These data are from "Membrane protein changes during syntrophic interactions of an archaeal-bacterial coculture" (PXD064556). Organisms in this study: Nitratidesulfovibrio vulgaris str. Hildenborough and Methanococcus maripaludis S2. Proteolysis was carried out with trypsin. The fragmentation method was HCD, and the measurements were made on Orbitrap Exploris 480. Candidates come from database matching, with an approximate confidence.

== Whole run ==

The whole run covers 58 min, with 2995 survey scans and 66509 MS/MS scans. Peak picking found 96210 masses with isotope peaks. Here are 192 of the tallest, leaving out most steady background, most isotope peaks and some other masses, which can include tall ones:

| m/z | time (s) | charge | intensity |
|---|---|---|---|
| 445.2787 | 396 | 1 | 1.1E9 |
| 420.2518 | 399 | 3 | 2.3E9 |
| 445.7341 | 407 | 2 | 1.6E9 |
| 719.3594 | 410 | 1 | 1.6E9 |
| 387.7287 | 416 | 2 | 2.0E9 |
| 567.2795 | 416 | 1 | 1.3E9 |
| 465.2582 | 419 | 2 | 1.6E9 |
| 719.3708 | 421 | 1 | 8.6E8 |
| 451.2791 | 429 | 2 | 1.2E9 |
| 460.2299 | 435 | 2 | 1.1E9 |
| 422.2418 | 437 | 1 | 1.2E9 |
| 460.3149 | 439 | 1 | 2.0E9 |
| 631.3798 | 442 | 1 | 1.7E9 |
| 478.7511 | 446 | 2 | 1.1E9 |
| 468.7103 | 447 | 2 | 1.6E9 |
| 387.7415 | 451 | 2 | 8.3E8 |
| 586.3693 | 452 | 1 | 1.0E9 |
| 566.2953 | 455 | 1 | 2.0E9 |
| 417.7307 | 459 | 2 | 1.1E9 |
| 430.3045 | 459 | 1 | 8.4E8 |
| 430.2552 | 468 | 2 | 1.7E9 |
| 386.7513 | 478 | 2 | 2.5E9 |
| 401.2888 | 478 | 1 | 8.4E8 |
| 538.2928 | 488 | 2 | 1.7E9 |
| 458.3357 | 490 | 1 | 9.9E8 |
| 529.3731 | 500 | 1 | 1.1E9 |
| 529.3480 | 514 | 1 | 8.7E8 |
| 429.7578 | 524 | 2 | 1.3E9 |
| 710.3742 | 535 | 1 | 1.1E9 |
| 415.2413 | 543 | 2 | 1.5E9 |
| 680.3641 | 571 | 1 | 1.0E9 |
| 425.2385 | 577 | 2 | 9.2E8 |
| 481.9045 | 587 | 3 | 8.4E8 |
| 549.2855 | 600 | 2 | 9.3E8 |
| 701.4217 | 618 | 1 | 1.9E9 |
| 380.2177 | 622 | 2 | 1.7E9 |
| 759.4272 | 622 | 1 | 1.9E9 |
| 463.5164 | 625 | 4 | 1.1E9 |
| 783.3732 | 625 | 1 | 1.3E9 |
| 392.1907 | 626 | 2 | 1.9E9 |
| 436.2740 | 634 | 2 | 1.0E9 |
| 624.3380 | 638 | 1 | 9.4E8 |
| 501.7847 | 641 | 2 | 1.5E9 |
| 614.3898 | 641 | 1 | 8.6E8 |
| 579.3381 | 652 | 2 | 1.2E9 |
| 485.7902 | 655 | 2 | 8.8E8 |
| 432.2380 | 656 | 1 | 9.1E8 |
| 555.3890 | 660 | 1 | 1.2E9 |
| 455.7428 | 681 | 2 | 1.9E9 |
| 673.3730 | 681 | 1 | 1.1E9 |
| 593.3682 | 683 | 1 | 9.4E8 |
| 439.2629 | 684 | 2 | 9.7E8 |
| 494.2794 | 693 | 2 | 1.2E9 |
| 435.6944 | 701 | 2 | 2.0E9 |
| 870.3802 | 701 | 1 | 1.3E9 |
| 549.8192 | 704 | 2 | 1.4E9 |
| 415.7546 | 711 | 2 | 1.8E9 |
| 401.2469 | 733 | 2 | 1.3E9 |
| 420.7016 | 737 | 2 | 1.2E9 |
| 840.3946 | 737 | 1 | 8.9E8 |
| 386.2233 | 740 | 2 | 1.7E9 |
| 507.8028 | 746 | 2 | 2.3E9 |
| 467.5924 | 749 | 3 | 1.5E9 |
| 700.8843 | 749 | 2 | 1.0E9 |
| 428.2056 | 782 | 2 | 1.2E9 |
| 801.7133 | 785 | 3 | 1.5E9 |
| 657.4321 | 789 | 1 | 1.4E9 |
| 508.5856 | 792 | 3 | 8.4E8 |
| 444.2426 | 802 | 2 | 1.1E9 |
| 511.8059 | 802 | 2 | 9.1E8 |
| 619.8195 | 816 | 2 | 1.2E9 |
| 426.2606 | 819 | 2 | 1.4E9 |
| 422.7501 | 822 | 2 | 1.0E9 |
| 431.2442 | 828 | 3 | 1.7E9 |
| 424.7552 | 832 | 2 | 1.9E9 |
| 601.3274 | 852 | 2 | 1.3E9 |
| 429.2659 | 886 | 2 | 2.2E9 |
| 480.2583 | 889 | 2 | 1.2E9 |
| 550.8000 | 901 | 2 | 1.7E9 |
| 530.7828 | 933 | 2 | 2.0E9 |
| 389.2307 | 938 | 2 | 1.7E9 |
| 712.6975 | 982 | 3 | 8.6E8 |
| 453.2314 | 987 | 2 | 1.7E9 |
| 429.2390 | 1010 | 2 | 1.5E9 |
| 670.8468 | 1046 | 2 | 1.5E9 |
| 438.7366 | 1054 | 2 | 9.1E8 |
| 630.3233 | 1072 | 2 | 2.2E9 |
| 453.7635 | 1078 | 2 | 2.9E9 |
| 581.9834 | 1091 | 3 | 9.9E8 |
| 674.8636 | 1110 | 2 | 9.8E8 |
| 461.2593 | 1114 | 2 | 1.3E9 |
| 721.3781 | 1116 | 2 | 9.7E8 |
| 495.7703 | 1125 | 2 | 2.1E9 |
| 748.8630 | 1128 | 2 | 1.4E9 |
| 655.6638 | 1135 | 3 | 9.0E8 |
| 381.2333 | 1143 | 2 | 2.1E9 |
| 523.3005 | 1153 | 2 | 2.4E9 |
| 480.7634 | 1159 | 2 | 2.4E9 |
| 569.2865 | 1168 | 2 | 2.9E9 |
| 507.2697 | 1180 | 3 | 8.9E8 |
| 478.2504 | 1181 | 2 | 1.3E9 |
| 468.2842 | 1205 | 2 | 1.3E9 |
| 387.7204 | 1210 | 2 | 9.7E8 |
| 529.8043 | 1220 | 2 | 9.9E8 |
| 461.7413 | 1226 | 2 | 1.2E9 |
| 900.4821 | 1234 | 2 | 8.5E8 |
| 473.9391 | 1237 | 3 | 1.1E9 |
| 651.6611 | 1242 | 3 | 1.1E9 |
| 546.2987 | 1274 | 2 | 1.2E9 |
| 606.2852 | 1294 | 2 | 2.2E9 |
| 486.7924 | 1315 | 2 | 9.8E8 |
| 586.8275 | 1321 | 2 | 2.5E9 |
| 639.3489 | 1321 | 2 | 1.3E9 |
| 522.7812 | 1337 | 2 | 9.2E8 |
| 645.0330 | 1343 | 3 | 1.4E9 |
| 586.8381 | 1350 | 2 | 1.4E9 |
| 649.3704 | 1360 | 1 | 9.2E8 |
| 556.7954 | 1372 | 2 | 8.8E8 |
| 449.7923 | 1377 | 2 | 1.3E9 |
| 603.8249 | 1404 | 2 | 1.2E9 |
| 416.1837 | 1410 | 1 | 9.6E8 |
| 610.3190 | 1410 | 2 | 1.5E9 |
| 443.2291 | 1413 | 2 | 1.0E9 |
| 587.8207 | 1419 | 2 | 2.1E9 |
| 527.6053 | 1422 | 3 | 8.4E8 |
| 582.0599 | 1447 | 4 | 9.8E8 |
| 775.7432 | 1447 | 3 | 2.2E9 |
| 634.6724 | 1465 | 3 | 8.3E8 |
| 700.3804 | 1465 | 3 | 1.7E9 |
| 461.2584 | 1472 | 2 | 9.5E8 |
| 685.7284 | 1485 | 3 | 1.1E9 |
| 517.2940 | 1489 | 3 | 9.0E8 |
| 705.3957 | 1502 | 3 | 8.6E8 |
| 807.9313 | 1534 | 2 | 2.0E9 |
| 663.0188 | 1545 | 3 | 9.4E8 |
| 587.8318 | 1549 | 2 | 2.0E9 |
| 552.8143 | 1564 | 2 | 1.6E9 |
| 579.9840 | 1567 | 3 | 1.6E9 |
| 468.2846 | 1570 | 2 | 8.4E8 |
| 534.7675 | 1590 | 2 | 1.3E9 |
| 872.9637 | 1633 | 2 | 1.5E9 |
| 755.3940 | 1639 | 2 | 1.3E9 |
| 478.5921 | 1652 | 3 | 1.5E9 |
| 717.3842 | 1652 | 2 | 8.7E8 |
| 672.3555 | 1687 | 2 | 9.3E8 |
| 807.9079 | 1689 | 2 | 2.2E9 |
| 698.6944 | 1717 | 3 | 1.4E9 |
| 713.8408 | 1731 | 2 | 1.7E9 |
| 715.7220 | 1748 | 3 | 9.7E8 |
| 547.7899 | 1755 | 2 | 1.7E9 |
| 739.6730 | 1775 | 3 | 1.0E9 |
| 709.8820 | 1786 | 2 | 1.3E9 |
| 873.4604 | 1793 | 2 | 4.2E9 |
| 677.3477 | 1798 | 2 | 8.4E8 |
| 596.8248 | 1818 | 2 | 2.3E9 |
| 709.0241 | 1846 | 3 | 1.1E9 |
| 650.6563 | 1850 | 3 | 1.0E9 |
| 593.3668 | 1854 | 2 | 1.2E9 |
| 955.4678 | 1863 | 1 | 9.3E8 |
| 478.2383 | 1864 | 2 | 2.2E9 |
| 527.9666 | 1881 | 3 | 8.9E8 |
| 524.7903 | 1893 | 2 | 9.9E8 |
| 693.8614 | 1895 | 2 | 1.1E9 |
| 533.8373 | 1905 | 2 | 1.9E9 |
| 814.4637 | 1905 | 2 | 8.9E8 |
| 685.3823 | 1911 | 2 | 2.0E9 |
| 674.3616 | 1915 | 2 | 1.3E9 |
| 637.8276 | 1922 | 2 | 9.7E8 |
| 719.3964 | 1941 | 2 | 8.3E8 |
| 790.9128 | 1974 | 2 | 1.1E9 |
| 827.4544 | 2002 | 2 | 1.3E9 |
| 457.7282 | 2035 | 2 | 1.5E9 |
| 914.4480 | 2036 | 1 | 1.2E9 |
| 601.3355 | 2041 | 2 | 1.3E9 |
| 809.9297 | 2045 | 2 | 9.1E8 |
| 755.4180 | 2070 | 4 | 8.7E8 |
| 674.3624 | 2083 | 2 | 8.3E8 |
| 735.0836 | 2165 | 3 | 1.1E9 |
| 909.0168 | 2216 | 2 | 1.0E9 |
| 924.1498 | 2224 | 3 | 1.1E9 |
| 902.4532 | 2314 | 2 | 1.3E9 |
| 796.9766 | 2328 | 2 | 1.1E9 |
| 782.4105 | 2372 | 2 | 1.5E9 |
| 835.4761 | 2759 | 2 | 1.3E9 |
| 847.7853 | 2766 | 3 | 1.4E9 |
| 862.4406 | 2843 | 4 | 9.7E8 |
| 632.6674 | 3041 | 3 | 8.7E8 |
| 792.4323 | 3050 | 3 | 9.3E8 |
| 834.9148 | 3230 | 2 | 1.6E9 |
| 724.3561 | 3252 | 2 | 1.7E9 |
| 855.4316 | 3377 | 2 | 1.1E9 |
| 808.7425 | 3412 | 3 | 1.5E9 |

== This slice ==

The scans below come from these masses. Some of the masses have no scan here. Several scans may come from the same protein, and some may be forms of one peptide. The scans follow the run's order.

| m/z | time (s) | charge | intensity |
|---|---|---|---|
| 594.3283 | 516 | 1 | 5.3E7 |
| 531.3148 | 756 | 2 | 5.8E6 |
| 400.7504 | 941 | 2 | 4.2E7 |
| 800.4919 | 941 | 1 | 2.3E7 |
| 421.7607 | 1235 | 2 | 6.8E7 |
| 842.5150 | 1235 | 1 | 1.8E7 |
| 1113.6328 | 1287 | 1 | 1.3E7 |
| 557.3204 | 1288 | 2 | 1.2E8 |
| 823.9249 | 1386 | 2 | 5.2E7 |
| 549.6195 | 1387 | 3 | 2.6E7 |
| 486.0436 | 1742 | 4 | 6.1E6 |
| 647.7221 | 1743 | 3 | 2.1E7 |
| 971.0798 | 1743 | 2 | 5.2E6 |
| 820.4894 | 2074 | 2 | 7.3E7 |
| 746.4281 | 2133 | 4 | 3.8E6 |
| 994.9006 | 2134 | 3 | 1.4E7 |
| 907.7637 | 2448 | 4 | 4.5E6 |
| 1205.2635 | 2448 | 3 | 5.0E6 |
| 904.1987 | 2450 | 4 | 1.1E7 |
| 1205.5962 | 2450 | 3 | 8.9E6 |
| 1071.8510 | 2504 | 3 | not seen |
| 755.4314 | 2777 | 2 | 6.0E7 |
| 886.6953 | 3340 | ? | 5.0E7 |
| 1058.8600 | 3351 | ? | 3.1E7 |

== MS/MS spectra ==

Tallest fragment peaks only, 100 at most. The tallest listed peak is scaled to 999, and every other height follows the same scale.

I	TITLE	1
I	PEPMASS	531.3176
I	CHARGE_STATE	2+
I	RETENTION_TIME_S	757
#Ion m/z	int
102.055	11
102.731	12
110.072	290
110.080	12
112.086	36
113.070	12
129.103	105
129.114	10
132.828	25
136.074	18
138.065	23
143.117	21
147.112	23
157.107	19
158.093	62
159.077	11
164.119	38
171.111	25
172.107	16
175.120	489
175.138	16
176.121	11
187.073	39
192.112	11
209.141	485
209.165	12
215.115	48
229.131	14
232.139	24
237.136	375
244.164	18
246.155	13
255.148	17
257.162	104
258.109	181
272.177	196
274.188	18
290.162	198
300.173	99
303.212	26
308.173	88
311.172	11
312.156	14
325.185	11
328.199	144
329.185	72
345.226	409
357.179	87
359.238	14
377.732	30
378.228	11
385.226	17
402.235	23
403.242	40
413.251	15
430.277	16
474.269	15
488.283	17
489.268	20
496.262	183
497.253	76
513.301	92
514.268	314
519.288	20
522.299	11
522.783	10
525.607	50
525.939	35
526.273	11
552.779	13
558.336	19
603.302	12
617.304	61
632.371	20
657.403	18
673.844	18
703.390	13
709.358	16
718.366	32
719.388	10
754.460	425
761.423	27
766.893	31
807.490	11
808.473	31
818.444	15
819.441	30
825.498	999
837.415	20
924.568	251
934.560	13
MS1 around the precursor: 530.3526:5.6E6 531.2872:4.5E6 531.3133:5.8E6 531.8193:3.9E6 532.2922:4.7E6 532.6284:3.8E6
Fragment annotation:
175.12,y1 +R
246.16,y2 +A
359.24,y3 +L
430.28,y4 +A
558.34,y5 +Q
657.40,y6 +V
754.46,y7 +P
377.73,y7 2+
825.50,y8 +A
413.25,y8 2+
924.57,y9 +V
237.14,b2 +HV
308.17,b3 +A
703.39,b7
157.11,y1-H2O
158.09,y1-NH3
229.13,y2-NH3
808.47,y8-NH3
290.16,b3-H2O
209.14,a2
143.12,internal-VA-CO
171.11,internal-VA
325.19,internal-PVQ
110.07,Imm-H
112.09,Imm-R-NH3
129.11,Imm-R
176.12,y1 isotope
Candidate: HVAPVQALAR
P(correct): 99%
Runners-up: -
From: Predicted 3-dehydroquinate synthase (DVU_0461, Q72EV7, Nitratidesulfovibrio vulgaris)

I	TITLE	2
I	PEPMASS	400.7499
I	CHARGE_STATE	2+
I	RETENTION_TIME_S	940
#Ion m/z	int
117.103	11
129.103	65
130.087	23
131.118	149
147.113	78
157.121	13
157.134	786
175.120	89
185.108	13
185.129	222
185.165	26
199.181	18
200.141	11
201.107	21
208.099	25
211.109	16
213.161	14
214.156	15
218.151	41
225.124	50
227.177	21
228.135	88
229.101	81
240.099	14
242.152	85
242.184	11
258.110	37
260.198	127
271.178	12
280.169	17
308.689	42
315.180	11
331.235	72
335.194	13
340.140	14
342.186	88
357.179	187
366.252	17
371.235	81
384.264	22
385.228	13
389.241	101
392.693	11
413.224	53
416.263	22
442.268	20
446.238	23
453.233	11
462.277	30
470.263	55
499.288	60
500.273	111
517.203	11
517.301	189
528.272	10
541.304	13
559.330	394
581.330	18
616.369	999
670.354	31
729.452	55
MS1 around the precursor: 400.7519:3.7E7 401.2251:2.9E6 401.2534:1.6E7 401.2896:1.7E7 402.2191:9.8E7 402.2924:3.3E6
Fragment annotation:
147.11,y1 +K
260.20,y2 +L
389.24,y3 +E
517.30,y4 +Q
616.37,y5 +V
308.69,y5 2+
729.45,y6 +I
185.13,b2 +AI
541.30,b5 +VQE
129.10,y1-H2O
130.09,y1-NH3
499.29,y4-H2O
500.27,y4-NH3
157.13,a2
185.17,internal-IV-CO
200.14,internal-VQ-CO
213.16,internal-IV
228.14,internal-VQ
240.10,internal-QE-H2O
258.11,internal-QE
357.18,internal-VQE
470.26,internal-IVQE
Candidate: AIVQELK
P(correct): 99%
Runners-up: -
From: Predicted 3-dehydroquinate synthase (DVU_0461, Q72EV7, Nitratidesulfovibrio vulgaris)

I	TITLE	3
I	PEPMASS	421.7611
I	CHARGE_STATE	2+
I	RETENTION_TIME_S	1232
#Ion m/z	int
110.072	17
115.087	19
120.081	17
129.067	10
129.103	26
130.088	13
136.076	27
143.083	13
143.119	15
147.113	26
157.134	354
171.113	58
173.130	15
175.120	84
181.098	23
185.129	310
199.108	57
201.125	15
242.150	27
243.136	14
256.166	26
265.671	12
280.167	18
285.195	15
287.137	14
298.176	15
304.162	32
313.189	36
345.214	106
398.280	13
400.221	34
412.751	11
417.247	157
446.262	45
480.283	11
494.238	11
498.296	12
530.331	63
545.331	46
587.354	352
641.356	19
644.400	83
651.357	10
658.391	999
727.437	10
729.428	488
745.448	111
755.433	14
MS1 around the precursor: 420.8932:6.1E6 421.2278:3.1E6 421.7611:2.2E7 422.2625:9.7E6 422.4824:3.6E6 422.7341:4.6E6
Fragment annotation:
175.12,y1 +R
304.16,y2 +E
417.25,y3 +L
530.33,y4 +I
265.67,y4 2+
587.35,y5 +G
658.39,y6 +A
729.43,y7 +A
185.13,b2 +LA
256.17,b3 +A
313.19,b4 +G
287.14,y2-NH3
400.22,y3-NH3
157.13,a2
285.20,a4
412.75,parent-H2O 2+
115.09,internal-AA-CO
129.07,internal-AG
143.08,internal-AA
143.12,internal-GI-CO
171.11,internal-GI
242.15,internal-AGI
243.14,internal-LE
Candidate: LAAGILER
P(correct): 99%
Runners-up: -
From: Predicted 3-dehydroquinate synthase (DVU_0461, Q72EV7, Nitratidesulfovibrio vulgaris)

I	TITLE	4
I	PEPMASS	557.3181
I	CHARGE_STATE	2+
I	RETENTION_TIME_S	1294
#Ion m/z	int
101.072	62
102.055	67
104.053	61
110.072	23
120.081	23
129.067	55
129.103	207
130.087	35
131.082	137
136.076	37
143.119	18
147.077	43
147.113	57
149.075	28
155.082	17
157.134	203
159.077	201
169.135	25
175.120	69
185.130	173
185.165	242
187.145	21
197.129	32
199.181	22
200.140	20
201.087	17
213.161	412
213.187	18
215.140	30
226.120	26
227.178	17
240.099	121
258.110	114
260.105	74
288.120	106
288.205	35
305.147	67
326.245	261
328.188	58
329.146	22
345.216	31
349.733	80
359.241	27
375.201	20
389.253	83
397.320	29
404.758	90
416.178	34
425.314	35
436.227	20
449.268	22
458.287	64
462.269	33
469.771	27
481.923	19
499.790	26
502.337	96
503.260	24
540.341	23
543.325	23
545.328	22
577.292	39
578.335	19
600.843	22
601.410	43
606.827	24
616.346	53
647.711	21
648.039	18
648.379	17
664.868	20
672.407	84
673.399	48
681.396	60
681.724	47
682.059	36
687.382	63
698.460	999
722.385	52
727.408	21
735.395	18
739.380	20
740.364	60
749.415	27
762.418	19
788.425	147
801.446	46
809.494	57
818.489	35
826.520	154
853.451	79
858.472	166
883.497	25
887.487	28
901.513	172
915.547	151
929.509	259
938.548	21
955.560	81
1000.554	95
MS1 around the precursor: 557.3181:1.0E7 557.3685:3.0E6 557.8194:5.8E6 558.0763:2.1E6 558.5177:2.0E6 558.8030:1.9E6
Fragment annotation:
175.12,y1 +R
359.24,y3 +LA
672.41,y6 +DVV
801.45,y7 +E
858.47,y8 +G
929.51,y9 +A
1000.55,y10 +A
185.13,b2 +LA
157.13,a2
102.06,Imm-E
Candidate: LAAGEDVVLAR
P(correct): 95%
Runners-up: -
From: Predicted 3-dehydroquinate synthase (DVU_0461, Q72EV7, Nitratidesulfovibrio vulgaris)
Probable co-eluting peptide: SAEQPVLTIR, charge 2, m/z 557.32; its peaks: b2 159.08, b3 288.12, y2 288.21, y3 389.25, b4 416.18, y4 502.34, y5 601.41, y6 698.46, y7 826.52, y8 955.56

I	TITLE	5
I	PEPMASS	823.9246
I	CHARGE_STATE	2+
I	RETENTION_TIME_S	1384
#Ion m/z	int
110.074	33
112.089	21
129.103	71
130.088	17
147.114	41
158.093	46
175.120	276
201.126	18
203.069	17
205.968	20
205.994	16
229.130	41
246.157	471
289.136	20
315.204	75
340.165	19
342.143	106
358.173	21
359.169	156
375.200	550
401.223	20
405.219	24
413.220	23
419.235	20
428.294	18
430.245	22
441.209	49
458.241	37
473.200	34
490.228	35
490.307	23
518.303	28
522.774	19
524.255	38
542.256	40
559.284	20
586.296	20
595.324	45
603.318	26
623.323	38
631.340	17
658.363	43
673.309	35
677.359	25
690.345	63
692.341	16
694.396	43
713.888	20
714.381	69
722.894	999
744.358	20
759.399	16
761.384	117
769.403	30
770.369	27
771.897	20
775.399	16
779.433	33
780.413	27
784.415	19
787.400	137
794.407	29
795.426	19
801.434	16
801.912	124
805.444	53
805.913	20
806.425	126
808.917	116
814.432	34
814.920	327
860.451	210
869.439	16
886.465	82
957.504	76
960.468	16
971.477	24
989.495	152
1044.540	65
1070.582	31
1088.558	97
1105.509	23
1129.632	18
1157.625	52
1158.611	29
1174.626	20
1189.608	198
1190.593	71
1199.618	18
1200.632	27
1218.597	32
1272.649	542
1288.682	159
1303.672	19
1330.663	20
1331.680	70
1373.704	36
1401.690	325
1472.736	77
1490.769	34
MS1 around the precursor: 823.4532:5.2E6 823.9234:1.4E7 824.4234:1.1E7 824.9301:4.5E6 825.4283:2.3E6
Fragment annotation:
175.12,y1 +R
246.16,y2 +A
375.20,y3 +E
490.23,y4 +D
603.32,y5 +L
690.35,y6 +S
761.38,y7 +A
860.45,y8 +V
989.50,y9 +E
1088.56,y10 +V
1189.61,y11 +T
1288.68,y12 +V
722.89,y13 2+ +R
780.41,y14 2+ +D
203.07,b2 +SD
359.17,b3 +R
458.24,b4 +V
559.28,b5 +T
658.36,b6 +V
787.40,b7 +E
886.47,b8 +V
957.50,b9 +A
1044.54,b10 +S
522.77,b10 2+
1157.63,b11 +L
1272.65,b12 +D
1401.69,b13 +E
1472.74,b14 +A
158.09,y1-NH3
229.13,y2-NH3
358.17,y3-NH3
473.20,y4-NH3
744.36,y7-NH3
971.48,y9-H2O
586.30,y11-H2O 2+
713.89,y13-H2O 2+
714.38,y13-NH3 2+
771.90,y14-NH3 2+
342.14,b3-NH3
441.21,b4-NH3
542.26,b5-NH3
770.37,b7-NH3
869.44,b8-NH3
692.34,b13-H2O 2+
430.25,a4
759.40,a7
1129.63,a11
1373.70,a13
814.92,parent-H2O 2+
201.13,internal-VT
112.09,Imm-R-NH3
Candidate: SDRVTVEVASLDEAR
P(correct): 99%
Runners-up: -
From: Predicted 3-dehydroquinate synthase (DVU_0461, Q72EV7, Nitratidesulfovibrio vulgaris)

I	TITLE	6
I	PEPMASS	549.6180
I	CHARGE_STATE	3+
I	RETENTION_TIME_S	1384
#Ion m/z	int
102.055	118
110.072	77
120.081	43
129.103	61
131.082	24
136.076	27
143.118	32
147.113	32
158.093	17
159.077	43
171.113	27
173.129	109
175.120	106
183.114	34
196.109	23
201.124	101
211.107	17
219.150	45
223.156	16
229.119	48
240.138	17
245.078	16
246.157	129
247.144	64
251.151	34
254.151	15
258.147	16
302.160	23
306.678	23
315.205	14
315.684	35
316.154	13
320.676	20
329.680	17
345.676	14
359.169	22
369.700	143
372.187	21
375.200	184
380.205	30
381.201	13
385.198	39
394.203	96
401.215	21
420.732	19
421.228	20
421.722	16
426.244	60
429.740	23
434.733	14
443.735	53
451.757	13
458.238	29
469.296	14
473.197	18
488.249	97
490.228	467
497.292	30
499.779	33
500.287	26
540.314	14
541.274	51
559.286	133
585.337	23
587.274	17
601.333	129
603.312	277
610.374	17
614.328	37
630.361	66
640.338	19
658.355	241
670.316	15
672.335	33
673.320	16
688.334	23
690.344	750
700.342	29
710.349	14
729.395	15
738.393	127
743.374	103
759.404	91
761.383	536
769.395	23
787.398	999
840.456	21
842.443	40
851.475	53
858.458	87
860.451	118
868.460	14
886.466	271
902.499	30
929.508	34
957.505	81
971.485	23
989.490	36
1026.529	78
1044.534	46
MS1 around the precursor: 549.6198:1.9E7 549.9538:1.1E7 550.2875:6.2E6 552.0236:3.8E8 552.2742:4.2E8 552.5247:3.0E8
The same neutral mass as scan 5, in a different charge state and at about the same time. Shared peaks include scan 5's y2, y3, y4, y5, y6, y7, y8 and y9.
Fragment annotation:
175.12,y1 +R
246.16,y2 +A
375.20,y3 +E
490.23,y4 +D
603.31,y5 +L
302.16,y5 2+
690.34,y6 +S
345.68,y6 2+
761.38,y7 +A
860.45,y8 +V
989.49,y9 +E
359.17,b3 +SDR
458.24,b4 +V
559.29,b5 +T
658.36,b6 +V
329.68,b6 2+
787.40,b7 +E
394.20,b7 2+
886.47,b8 +V
443.74,b8 2+
957.51,b9 +A
1044.53,b10 +S
158.09,y1-NH3
473.20,y4-NH3
672.34,y6-H2O
673.32,y6-NH3
743.37,y7-H2O
372.19,y7-H2O 2+
842.44,y8-H2O
421.72,y8-H2O 2+
971.49,y9-H2O
541.27,b5-H2O
640.34,b6-H2O
320.68,b6-H2O 2+
769.40,b7-H2O
385.20,b7-H2O 2+
868.46,b8-H2O
434.73,b8-H2O 2+
1026.53,b10-H2O
630.36,a6
759.40,a7
929.51,a9
131.08,internal-AS-CO
143.12,internal-VA-CO
159.08,internal-AS
171.11,internal-VA
173.13,internal-VT-CO
183.11,internal-VT-H2O
201.12,internal-VT
211.11,internal-VE-H2O
229.12,internal-VE
245.08,internal-DE
258.15,internal-VAS
316.15,internal-SLD
102.06,Imm-E
Candidate: SDRVTVEVASLDEAR
P(correct): 99%
Runners-up: -
From: Predicted 3-dehydroquinate synthase (DVU_0461, Q72EV7, Nitratidesulfovibrio vulgaris)

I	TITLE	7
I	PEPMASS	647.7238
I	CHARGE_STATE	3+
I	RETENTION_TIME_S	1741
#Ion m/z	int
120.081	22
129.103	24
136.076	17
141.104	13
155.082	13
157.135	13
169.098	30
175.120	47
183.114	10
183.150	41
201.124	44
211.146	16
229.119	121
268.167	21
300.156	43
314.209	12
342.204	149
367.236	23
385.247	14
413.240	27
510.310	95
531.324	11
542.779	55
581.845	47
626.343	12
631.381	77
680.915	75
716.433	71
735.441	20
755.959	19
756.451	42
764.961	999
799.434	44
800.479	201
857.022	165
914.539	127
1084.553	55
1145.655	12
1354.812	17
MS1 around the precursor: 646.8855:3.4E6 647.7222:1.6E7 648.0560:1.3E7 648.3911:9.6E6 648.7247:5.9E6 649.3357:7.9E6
Fragment annotation:
175.12,y1 +R
531.32,y10 2+
581.85,y11 2+ +T
631.38,y12 2+ +V
680.92,y13 2+ +V
716.43,y14 2+ +A
764.96,y15 2+ +P
800.48,y16 2+ +A
857.02,y17 2+ +L
914.54,y18 2+ +D
229.12,b2 +ID
342.20,b3 +L
413.24,b4 +A
1145.66,y11-NH3
755.96,y15-H2O 2+
756.45,y15-NH3 2+
201.12,a2
314.21,a3
385.25,a4
141.10,internal-AP-CO
169.10,internal-AP
268.17,internal-PAV
300.16,internal-DLA
367.24,internal-PAVV
Candidate: IDLAPAVVTAVRPVGLGHR
P(correct): 99%
Runners-up: -
From: Predicted 3-dehydroquinate synthase (DVU_0461, Q72EV7, Nitratidesulfovibrio vulgaris)

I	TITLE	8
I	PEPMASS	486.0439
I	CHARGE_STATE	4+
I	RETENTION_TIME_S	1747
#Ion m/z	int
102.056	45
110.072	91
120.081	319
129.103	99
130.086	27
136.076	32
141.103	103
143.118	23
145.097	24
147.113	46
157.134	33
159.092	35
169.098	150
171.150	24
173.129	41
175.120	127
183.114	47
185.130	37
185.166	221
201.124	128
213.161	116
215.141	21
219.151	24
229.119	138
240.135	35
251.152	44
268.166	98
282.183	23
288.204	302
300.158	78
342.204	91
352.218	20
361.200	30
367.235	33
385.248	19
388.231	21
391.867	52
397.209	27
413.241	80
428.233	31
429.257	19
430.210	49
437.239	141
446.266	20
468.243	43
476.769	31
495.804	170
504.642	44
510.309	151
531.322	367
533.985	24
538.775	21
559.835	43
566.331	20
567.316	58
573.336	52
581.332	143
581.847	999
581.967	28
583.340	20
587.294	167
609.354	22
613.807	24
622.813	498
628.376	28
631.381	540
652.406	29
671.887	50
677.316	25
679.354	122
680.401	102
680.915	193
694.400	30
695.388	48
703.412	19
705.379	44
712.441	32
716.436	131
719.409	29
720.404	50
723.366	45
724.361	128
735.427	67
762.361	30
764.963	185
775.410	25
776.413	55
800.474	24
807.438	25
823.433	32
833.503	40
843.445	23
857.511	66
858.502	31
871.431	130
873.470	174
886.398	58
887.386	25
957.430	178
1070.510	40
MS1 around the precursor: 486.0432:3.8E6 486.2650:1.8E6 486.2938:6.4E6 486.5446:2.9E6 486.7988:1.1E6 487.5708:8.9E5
The same neutral mass as scan 7, at another charge and at about the same time. The peaks in common include scan 7's y1, y10 2+, y11 2+, y12 2+, y13 2+, y14 2+, y15 2+ and y16 2+.
Fragment annotation:
175.12,y1 +R
735.43,y7
446.27,y8 2+ +R
495.80,y9 2+ +V
531.32,y10 2+ +A
581.85,y11 2+ +T
388.23,y11 3+
631.38,y12 2+ +V
680.92,y13 2+ +V
716.44,y14 2+ +A
764.96,y15 2+ +P
510.31,y15 3+
800.47,y16 2+ +A
533.99,y16 3+
229.12,b2 +ID
342.20,b3 +L
413.24,b4 +A
581.33,b6 +PA
680.40,b7 +V
573.34,y11-NH3 2+
201.12,a2
385.25,a4
652.41,a7
141.10,internal-AP-CO
157.13,internal-LA-CO
169.10,internal-AP
185.13,internal-LA
240.14,internal-APA
268.17,internal-PAV
282.18,internal-LAP
300.16,internal-DLA
367.24,internal-PAVV
397.21,internal-DLAP
110.07,Imm-H
Candidate: IDLAPAVVTAVRPVGLGHR
P(correct): 99%
Runners-up: -
From: Predicted 3-dehydroquinate synthase (DVU_0461, Q72EV7, Nitratidesulfovibrio vulgaris)

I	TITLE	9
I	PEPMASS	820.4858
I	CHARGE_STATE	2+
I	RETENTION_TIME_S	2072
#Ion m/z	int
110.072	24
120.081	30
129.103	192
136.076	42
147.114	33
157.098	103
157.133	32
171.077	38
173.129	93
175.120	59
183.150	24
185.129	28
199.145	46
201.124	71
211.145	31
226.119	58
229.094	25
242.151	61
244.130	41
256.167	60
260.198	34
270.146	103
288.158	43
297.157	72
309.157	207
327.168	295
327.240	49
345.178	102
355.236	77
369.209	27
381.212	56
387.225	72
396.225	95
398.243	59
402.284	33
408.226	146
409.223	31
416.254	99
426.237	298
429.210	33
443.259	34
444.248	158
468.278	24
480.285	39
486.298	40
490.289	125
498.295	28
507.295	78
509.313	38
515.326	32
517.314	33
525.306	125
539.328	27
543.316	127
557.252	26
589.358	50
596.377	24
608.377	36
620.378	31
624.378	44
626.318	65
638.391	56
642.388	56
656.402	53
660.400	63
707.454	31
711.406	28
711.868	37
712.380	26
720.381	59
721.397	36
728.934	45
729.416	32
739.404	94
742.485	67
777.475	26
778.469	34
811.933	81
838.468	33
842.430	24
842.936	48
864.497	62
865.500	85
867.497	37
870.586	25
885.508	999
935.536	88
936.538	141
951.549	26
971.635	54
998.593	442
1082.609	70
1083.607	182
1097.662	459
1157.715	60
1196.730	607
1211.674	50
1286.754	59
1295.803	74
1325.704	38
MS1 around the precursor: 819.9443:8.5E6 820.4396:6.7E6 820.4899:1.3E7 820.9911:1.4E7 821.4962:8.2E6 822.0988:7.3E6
Fragment annotation:
147.11,y1 +K
260.20,y2 +L
490.29,y4 +TE
589.36,y5 +V
660.40,y6 +A
885.51,y8 +PQ
443.26,y8 2+
998.59,y9 +L
1097.66,y10 +V
1196.73,y11 +V
1295.80,y12 +V
157.10,b2 +GV
244.13,b3 +S
345.18,b4 +T
444.25,b5 +V
543.32,b6 +V
642.39,b7 +V
867.50,y8-H2O
226.12,b3-H2O
327.17,b4-H2O
426.24,b5-H2O
525.31,b6-H2O
624.38,b7-H2O
129.10,a2
416.25,a5
183.15,internal-LP-CO
199.15,internal-VV
211.15,internal-LP
270.15,internal-VST-H2O
288.16,internal-VST
297.16,internal-PQA
387.23,internal-VSTV
396.23,internal-PQAV
626.32,internal-PQAVTE
Candidate: GVSTVVVLPQAVTELK
P(correct): 99%
Runners-up: -
From: Predicted 3-dehydroquinate synthase (DVU_0461, Q72EV7, Nitratidesulfovibrio vulgaris)
Probable co-eluting peptide: SLNNQFASFIDKVR, charge 2, m/z 819.94; its peaks: y1 175.12, b2 201.12, y3 402.28, b4 429.21, y4 517.31, y7 864.50, y8 935.54, y9 1082.61

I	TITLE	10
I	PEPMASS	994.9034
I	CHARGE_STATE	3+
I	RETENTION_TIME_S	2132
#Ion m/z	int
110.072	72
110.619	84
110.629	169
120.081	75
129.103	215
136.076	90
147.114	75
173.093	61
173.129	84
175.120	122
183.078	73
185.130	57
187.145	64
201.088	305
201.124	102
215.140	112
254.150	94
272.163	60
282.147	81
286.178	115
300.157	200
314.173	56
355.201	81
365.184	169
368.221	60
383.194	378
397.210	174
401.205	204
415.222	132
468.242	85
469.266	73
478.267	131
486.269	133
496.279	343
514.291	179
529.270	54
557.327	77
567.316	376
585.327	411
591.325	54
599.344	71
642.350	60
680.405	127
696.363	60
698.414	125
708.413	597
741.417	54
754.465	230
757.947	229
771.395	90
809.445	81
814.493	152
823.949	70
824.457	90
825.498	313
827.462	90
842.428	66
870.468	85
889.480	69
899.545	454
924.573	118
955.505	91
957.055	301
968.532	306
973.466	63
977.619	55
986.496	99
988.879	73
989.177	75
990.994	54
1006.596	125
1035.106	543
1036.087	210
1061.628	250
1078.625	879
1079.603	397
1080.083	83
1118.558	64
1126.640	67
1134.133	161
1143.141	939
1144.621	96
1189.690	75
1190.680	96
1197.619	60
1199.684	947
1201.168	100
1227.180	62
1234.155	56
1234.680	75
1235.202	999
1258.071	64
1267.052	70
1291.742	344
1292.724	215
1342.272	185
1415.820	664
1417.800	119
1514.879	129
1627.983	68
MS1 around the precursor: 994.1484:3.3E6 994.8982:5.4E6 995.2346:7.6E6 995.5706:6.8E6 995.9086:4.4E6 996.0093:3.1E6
Against scan 1, this peptide measures about 1921.07 Da heavier. Recurring here: that scan's y1, y7, y8 and y9.
Fragment annotation:
175.12,y1 +R
754.47,y7
825.50,y8 +A
924.57,y9 +V
1061.63,y10 +H
1415.82,y13 +PEK
708.41,y13 2+
1514.88,y14 +V
757.95,y14 2+
1627.98,y15 +I
814.49,y15 2+
899.55,y17 2+ +GI
957.06,y18 2+ +D
1006.60,y19 2+ +V
1035.11,y20 2+ +G
1078.63,y21 2+ +S
1143.14,y22 2+ +E
1199.68,y23 2+ +L
1235.20,y24 2+ +A
1291.74,y25 2+ +L
1342.27,y26 2+ +T
201.09,b2 +EA
300.16,b3 +V
401.21,b4 +T
514.29,b5 +L
585.33,b6 +A
698.41,b7 +L
827.46,b8 +E
1079.60,b21 2+
1134.13,y22-H2O 2+
1190.68,y23-H2O 2+
183.08,b2-H2O
282.15,b3-H2O
383.19,b4-H2O
496.28,b5-H2O
567.32,b6-H2O
680.41,b7-H2O
809.45,b8-H2O
173.09,a2
272.16,a3
173.13,internal-VT-CO
185.13,internal-LA
187.15,internal-TL-CO
201.12,internal-VT
215.14,internal-TL
286.18,internal-TLA
314.17,internal-ALE
355.20,internal-PEK
591.33,internal-PEKHV
110.07,Imm-H
Candidate: EAVTLALESGVDGIIVPEKHVAPVQALAR
P(correct): 99%
Runners-up: -
From: Predicted 3-dehydroquinate synthase (DVU_0461, Q72EV7, Nitratidesulfovibrio vulgaris)

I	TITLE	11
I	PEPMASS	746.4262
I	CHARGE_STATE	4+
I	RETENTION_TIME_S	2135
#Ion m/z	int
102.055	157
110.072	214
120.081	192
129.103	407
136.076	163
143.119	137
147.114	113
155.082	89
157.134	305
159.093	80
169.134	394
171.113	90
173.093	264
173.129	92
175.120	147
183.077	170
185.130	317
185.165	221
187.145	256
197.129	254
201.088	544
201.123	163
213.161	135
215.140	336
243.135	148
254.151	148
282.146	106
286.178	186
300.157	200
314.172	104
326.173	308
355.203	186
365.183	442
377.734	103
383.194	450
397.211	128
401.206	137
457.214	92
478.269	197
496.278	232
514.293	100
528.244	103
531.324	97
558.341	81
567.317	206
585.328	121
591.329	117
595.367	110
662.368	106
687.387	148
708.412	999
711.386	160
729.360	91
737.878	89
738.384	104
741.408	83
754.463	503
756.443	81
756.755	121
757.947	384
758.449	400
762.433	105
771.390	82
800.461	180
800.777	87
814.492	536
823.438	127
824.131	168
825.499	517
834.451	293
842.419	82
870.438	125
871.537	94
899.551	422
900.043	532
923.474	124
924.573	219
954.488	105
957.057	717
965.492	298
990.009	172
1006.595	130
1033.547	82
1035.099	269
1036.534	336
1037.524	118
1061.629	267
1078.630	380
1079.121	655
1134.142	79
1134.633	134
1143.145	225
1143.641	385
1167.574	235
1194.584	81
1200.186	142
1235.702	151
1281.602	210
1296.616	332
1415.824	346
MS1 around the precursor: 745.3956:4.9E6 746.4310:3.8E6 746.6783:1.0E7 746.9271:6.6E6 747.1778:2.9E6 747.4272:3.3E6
The same neutral mass as scan 10, at another charge and at about the same time. Recurring here: scan 10's y14 2+, y15 2+, y17 2+, y18 2+, y19 2+, y20 2+, y21 2+ and y22 2+.
Fragment annotation:
175.12,y1 +R
558.34,y5
754.46,y7 +PV
377.73,y7 2+
825.50,y8 +A
924.57,y9 +V
1061.63,y10 +H
531.32,y10 2+
595.37,y11 2+ +K
1415.82,y13 +PE
708.41,y13 2+
757.95,y14 2+ +V
814.49,y15 2+ +I
899.55,y17 2+ +GI
957.06,y18 2+ +D
1006.60,y19 2+ +V
1035.10,y20 2+ +G
1078.63,y21 2+ +S
1143.15,y22 2+ +E
762.43,y22 3+
201.09,b2 +EA
300.16,b3 +V
401.21,b4 +T
514.29,b5 +L
585.33,b6 +A
1134.14,y22-H2O 2+
1134.63,y22-NH3 2+
183.08,b2-H2O
282.15,b3-H2O
383.19,b4-H2O
496.28,b5-H2O
567.32,b6-H2O
102.06,a1
173.09,a2
143.12,internal-AV-CO
157.13,internal-LA-CO
169.13,internal-VP-CO
171.11,internal-AV
173.13,internal-VT-CO
185.13,internal-LA
185.17,internal-IV-CO
187.15,internal-TL-CO
197.13,internal-VP
201.12,internal-VT
213.16,internal-IV
215.14,internal-TL
243.14,internal-LE
286.18,internal-TLA
314.17,internal-ALE
326.17,internal-VPE
355.20,internal-PEK
591.33,internal-PEKHV
662.37,internal-PEKHVA
110.07,Imm-H
758.45,y14 2+ isotope
1143.64,y22 2+ isotope
Candidate: EAVTLALESGVDGIIVPEKHVAPVQALAR
P(correct): 99%
Runners-up: -
From: Predicted 3-dehydroquinate synthase (DVU_0461, Q72EV7, Nitratidesulfovibrio vulgaris)

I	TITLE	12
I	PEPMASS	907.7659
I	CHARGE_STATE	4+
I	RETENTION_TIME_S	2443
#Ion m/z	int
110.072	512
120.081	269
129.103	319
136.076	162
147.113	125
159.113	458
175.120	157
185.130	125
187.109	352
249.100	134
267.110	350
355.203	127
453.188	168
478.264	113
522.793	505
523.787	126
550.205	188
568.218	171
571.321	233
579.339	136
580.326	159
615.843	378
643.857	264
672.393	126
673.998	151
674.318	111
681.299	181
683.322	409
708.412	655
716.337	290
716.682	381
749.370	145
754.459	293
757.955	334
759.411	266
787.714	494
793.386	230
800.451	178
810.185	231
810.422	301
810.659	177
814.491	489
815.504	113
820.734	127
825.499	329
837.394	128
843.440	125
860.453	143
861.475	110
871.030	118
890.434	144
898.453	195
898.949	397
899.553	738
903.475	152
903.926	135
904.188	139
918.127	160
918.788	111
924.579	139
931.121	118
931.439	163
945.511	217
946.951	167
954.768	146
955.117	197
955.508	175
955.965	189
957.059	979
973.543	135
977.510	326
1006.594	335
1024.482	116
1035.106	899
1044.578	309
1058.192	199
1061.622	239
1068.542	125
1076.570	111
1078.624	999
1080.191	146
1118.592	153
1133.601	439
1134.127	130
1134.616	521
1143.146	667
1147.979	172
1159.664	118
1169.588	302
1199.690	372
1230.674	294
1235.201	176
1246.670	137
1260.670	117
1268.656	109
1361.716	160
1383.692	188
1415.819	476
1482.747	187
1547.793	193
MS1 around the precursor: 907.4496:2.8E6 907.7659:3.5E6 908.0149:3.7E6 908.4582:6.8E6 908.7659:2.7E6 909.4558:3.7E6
Against scan 10, the neutral mass is about 645.35 Da heavier. Shared peaks include scan 10's y17 2+, y18 2+, y19 2+, y20 2+, y21 2+, y22 2+, y23 2+ and y24 2+. Moved by the same mass: scan 10's b3 to 945.51 (b9 here), b6 to 1230.67 (b12 here).
Fragment annotation:
175.12,y1 +R
754.46,y7
825.50,y8 +A
924.58,y9 +V
1061.62,y10 +H
1415.82,y13 +PEK
708.41,y13 2+
757.96,y14 2+ +V
814.49,y15 2+ +I
871.03,y16 2+ +I
899.55,y17 2+ +G
957.06,y18 2+ +D
1006.59,y19 2+ +V
1035.11,y20 2+ +G
1078.62,y21 2+ +S
1143.15,y22 2+ +E
1199.69,y23 2+ +L
1235.20,y24 2+ +A
1147.98,y33 3+
187.11,b2 +SV
945.51,b9
523.79,b10 2+ +T
1159.66,b11 +L
580.33,b11 2+
1230.67,b12 +A
615.84,b12 2+
672.39,b13 2+ +L
1134.13,y22-H2O 2+
1134.62,y22-NH3 2+
571.32,b11-H2O 2+
159.11,a2
185.13,internal-LA
355.20,internal-PEK
110.07,Imm-H
120.08,Imm-F
Candidate: SVPFSKEAVTLALESGVDGIIVPEKHVAPVQALAR
P(correct): 99%
Runners-up: -
From: Predicted 3-dehydroquinate synthase (DVU_0461, Q72EV7, Nitratidesulfovibrio vulgaris)
Probable co-eluting peptide: EHWDIGVALGGLDFER, charge 2, m/z 907.45; its peaks: b2 267.11, b3 453.19, b4 568.22, b5 681.30, y7 793.39, b7 837.39, y9 977.51, y11 1133.60, y13 1361.72, y14 1547.79

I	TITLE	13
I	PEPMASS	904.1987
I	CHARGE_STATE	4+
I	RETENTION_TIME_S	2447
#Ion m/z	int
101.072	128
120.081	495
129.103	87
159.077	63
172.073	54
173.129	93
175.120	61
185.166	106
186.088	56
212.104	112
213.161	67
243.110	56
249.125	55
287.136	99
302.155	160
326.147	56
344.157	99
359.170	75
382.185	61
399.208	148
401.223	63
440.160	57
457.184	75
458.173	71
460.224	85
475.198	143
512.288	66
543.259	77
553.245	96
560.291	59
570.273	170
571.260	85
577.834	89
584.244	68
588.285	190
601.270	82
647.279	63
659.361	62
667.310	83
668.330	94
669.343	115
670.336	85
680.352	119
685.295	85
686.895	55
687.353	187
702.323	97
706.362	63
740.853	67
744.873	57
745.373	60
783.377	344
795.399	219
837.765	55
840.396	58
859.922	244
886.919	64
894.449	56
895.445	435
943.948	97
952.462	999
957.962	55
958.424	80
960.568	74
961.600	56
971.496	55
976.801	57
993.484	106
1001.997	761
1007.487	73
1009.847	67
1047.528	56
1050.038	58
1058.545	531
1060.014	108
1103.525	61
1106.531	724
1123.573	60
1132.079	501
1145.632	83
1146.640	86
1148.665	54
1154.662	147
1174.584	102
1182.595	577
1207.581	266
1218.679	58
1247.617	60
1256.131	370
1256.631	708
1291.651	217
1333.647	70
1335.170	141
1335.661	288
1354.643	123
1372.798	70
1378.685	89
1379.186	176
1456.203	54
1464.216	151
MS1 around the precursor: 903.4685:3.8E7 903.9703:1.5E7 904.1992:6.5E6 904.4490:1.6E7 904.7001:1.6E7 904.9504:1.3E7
Fragment annotation:
175.12,y1 +R
680.35,y11 2+
744.87,y12 2+ +E
795.40,y13 2+ +T
859.92,y14 2+ +E
895.45,y15 2+ +A
952.46,y16 2+ +N
1002.00,y17 2+ +V
668.33,y17 3+
1058.55,y18 2+ +L
1132.08,y19 2+ +F
1182.60,y20 2+ +T
1256.13,y21 2+ +F
837.77,y21 3+
1291.65,y22 2+ +A
1335.17,y23 2+ +S
1378.69,y24 2+ +S
1464.22,y26 2+ +GN
159.08,b2 +TG
287.14,b3 +Q
344.16,b4 +G
475.20,b5 +M
588.29,b6 +L
687.35,b7 +V
1103.53,b12
886.92,y15-NH3 2+
943.95,y16-NH3 2+
993.48,y17-NH3 2+
1050.04,y18-NH3 2+
1123.57,y19-NH3 2+
1247.62,y21-NH3 2+
326.15,b4-H2O
457.18,b5-H2O
458.17,b5-NH3
570.27,b6-H2O
571.26,b6-NH3
669.34,b7-H2O
670.34,b7-NH3
840.40,b9-H2O
1333.65,b14-H2O
560.29,a6
659.36,a7
172.07,internal-GN
185.17,internal-LV-CO
186.09,internal-GQ
213.16,internal-LV
243.11,internal-GQG
249.13,internal-FT
302.16,internal-GML
401.22,internal-GMLV
101.07,Imm-Q
120.08,Imm-F
745.37,y12 2+ isotope
1256.63,y21 2+ isotope
1335.66,y23 2+ isotope
1379.19,y24 2+ isotope
Candidate: TGQGMLVGNSSAFTFLVNAETEHNEYVAARPFR
P(correct): 99%
Runners-up: -
From: Predicted 3-dehydroquinate synthase (DVU_0461, Q72EV7, Nitratidesulfovibrio vulgaris)

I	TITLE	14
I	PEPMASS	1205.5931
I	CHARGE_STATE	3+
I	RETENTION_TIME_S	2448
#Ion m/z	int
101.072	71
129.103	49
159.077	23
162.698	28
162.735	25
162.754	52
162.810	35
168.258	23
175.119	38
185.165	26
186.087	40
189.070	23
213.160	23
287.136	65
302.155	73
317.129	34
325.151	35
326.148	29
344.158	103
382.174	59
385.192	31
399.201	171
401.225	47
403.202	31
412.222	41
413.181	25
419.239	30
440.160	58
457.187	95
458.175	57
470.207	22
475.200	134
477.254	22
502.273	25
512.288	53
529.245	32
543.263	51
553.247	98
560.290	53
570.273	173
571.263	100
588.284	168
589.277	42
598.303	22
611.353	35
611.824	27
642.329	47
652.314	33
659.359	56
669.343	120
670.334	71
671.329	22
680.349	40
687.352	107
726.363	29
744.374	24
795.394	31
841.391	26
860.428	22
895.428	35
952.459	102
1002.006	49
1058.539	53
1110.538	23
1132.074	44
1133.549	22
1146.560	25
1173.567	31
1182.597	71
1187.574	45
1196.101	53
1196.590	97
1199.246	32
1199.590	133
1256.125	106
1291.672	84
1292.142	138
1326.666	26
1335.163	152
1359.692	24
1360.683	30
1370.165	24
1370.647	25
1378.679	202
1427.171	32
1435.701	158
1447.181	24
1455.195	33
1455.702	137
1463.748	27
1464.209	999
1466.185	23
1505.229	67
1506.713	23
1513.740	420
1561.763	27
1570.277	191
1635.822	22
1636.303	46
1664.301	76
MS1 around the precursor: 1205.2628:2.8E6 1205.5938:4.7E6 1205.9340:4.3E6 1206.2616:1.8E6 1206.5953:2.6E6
Fragment annotation:
175.12,y1 +R
419.24,y3 +PF
611.82,y10 2+
1359.69,y11 +H
680.35,y11 2+
795.39,y13 2+ +TE
895.43,y15 2+ +AE
952.46,y16 2+ +N
1002.01,y17 2+ +V
1058.54,y18 2+ +L
1132.07,y19 2+ +F
1182.60,y20 2+ +T
1256.13,y21 2+ +F
1335.16,y23 2+ +SA
1378.68,y24 2+ +S
1435.70,y25 2+ +N
1464.21,y26 2+ +G
1513.74,y27 2+ +V
1570.28,y28 2+ +L
1635.82,y29 2+ +M
1664.30,y30 2+ +G
159.08,b2 +TG
287.14,b3 +Q
344.16,b4 +G
475.20,b5 +M
588.28,b6 +L
687.35,b7 +V
744.37,b8 +G
1326.67,y23-NH3 2+
1370.17,y24-NH3 2+
1427.17,y25-NH3 2+
1455.20,y26-H2O 2+
1455.70,y26-NH3 2+
1505.23,y27-NH3 2+
1561.76,y28-NH3 2+
326.15,b4-H2O
457.19,b5-H2O
458.18,b5-NH3
570.27,b6-H2O
571.26,b6-NH3
669.34,b7-H2O
670.33,b7-NH3
726.36,b8-H2O
841.39,b9-NH3
1187.57,b23-H2O 2+
560.29,a6
659.36,a7
1199.25,parent-H2O 3+
1199.59,parent-NH3 3+
185.17,internal-LV-CO
186.09,internal-GQ
189.07,internal-GM
213.16,internal-LV
302.16,internal-GML
317.13,internal-QGM
401.23,internal-GMLV
101.07,Imm-Q
Candidate: TGQGMLVGNSSAFTFLVNAETEHNEYVAARPFR with an M+1 precursor
P(correct): 99%
Runners-up: -
From: Predicted 3-dehydroquinate synthase (DVU_0461, Q72EV7, Nitratidesulfovibrio vulgaris)

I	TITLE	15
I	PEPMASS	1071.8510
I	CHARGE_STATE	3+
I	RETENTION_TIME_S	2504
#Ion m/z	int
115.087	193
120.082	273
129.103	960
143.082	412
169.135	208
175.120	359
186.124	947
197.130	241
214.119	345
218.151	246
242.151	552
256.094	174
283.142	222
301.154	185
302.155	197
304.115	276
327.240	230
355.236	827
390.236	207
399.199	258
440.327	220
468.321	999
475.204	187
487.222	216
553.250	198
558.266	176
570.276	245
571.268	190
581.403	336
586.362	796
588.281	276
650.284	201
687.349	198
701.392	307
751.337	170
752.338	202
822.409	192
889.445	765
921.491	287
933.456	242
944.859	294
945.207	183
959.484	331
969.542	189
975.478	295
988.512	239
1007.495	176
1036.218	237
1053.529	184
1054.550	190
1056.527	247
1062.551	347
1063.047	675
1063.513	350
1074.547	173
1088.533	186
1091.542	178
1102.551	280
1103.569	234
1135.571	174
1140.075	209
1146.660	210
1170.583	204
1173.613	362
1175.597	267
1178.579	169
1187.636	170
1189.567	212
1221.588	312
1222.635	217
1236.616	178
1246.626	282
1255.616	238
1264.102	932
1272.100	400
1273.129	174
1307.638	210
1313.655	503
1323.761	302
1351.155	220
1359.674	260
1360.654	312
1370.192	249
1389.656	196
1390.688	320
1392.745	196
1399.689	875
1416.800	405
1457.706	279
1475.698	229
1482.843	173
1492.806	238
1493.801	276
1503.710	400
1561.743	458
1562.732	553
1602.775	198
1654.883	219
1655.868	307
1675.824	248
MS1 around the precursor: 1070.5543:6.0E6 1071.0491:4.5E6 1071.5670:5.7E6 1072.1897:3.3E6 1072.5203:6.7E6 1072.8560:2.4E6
Relative to scan 13, this peptide measures about 400.23 Da lighter. Shared peaks include scan 13's b5, b6, b7 and y1. Moved by the same mass, divided by the ion's charge: scan 13's y16 2+ to 752.34 (y13 2+ here), y22 2+ to 1091.54 (y19 2+ here), y24 2+ to 1178.58 (y21 2+ here), y26 2+ to 1264.10 (y23 2+ here).
Fragment annotation:
175.12,y1 +R
822.41,y7
959.48,y8 +H
1088.53,y9 +E
1189.57,y10 +T
1389.66,y12 +AE
1503.71,y13 +N
752.34,y13 2+
1602.78,y14 +V
1091.54,y19 2+
1178.58,y21 2+ +SS
1264.10,y23 2+ +GN
1313.66,y24 2+ +V
1370.19,y25 2+ +L
475.20,b5
588.28,b6 +L
687.35,b7 +V
1255.62,y23-NH3 2+
570.28,b6-H2O
571.27,b6-NH3
1475.70,b28-H2O 2+
120.08,Imm-F
Candidate: TGQGMLVGNSSAFTFLVNAETEHNEYVAAR
P(correct): 90%
Runners-up: -
From: Predicted 3-dehydroquinate synthase (DVU_0461, Q72EV7, Nitratidesulfovibrio vulgaris)

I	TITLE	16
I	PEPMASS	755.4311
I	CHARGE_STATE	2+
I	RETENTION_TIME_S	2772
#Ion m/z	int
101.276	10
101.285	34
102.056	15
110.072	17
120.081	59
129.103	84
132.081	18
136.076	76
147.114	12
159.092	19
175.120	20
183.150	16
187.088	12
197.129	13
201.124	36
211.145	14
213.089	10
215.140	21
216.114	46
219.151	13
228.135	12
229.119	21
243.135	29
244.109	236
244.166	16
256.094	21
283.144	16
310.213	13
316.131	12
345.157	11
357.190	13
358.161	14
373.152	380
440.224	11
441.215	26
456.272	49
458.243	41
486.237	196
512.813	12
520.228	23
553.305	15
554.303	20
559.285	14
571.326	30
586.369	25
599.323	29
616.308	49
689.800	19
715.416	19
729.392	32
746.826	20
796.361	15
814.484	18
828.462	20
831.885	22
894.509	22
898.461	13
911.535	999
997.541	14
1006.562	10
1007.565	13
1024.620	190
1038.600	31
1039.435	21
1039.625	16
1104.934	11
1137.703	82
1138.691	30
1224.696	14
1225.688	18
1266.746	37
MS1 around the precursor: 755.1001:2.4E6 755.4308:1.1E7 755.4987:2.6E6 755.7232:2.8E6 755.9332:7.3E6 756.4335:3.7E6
Fragment annotation:
175.12,y1 +R
586.37,y5
715.42,y6 +E
814.48,y7 +V
911.54,y8 +P
456.27,y8 2+
1024.62,y9 +I
512.81,y9 2+
1137.70,y10 +I
1266.75,y11 +E
244.11,b2 +GW
373.15,b3 +E
486.24,b4 +I
599.32,b5 +I
894.51,y8-NH3
216.11,a2
345.16,a3
458.24,a4
571.33,a5
183.15,internal-IP-CO
197.13,internal-PV
201.12,internal-VE-CO
211.15,internal-IP
215.14,internal-EI-CO
228.14,internal-NL
229.12,internal-VE
243.14,internal-EI
310.21,internal-IPV
316.13,internal-WE
102.06,Imm-E
159.09,Imm-W
Candidate: GWEIIPVENLLAR
P(correct): 99%
Runners-up: -
From: Predicted 3-dehydroquinate synthase (DVU_0461, Q72EV7, Nitratidesulfovibrio vulgaris)

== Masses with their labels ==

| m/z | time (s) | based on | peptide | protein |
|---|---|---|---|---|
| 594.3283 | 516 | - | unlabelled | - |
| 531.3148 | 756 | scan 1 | HVAPVQALAR | Predicted 3-dehydroquinate synthase (Q72EV7) |
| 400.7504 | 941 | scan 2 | AIVQELK | Predicted 3-dehydroquinate synthase (Q72EV7) |
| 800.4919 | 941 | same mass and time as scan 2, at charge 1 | AIVQELK | Predicted 3-dehydroquinate synthase (Q72EV7) |
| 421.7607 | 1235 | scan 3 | LAAGILER | Predicted 3-dehydroquinate synthase (Q72EV7) |
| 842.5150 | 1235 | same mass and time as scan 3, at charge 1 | LAAGILER | Predicted 3-dehydroquinate synthase (Q72EV7) |
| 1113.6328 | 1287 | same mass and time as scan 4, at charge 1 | LAAGEDVVLAR | Predicted 3-dehydroquinate synthase (Q72EV7) |
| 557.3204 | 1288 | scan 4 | LAAGEDVVLAR | Predicted 3-dehydroquinate synthase (Q72EV7) |
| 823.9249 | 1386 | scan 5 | SDRVTVEVASLDEAR | Predicted 3-dehydroquinate synthase (Q72EV7) |
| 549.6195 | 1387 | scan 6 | SDRVTVEVASLDEAR | Predicted 3-dehydroquinate synthase (Q72EV7) |
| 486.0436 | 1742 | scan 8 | IDLAPAVVTAVRPVGLGHR | Predicted 3-dehydroquinate synthase (Q72EV7) |
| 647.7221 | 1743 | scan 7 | IDLAPAVVTAVRPVGLGHR | Predicted 3-dehydroquinate synthase (Q72EV7) |
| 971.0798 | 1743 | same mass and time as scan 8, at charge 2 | IDLAPAVVTAVRPVGLGHR | Predicted 3-dehydroquinate synthase (Q72EV7) |
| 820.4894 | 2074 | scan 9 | GVSTVVVLPQAVTELK | Predicted 3-dehydroquinate synthase (Q72EV7) |
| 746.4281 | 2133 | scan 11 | EAVTLALESGVDGIIVPEKHVAPVQALAR | Predicted 3-dehydroquinate synthase (Q72EV7) |
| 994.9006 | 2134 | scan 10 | EAVTLALESGVDGIIVPEKHVAPVQALAR | Predicted 3-dehydroquinate synthase (Q72EV7) |
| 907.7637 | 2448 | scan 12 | SVPFSKEAVTLALESGVDGIIVPEKHVAPVQALAR | Predicted 3-dehydroquinate synthase (Q72EV7) |
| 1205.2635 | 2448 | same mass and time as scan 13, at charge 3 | TGQGMLVGNSSAFTFLVNAETEHNEYVAARPFR | Predicted 3-dehydroquinate synthase (Q72EV7) |
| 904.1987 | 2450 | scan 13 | TGQGMLVGNSSAFTFLVNAETEHNEYVAARPFR | Predicted 3-dehydroquinate synthase (Q72EV7) |
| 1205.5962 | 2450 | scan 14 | TGQGMLVGNSSAFTFLVNAETEHNEYVAARPFR with an M+1 precursor | Predicted 3-dehydroquinate synthase (Q72EV7) |
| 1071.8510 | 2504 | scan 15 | TGQGMLVGNSSAFTFLVNAETEHNEYVAAR | Predicted 3-dehydroquinate synthase (Q72EV7) |
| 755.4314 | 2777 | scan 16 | GWEIIPVENLLAR | Predicted 3-dehydroquinate synthase (Q72EV7) |
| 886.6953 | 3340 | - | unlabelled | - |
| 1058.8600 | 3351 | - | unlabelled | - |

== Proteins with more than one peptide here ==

- Scans 1, 2, 3, 4, 5, 6, 7, 8, 9, 10, 11, 12, 13, 14, 15 and 16: 12 peptides of Predicted 3-dehydroquinate synthase (DVU_0461, Q72EV7, Nitratidesulfovibrio vulgaris). These scans cover residues 8-42, 69-138, 144-162 and 173-205 of its 323 residues.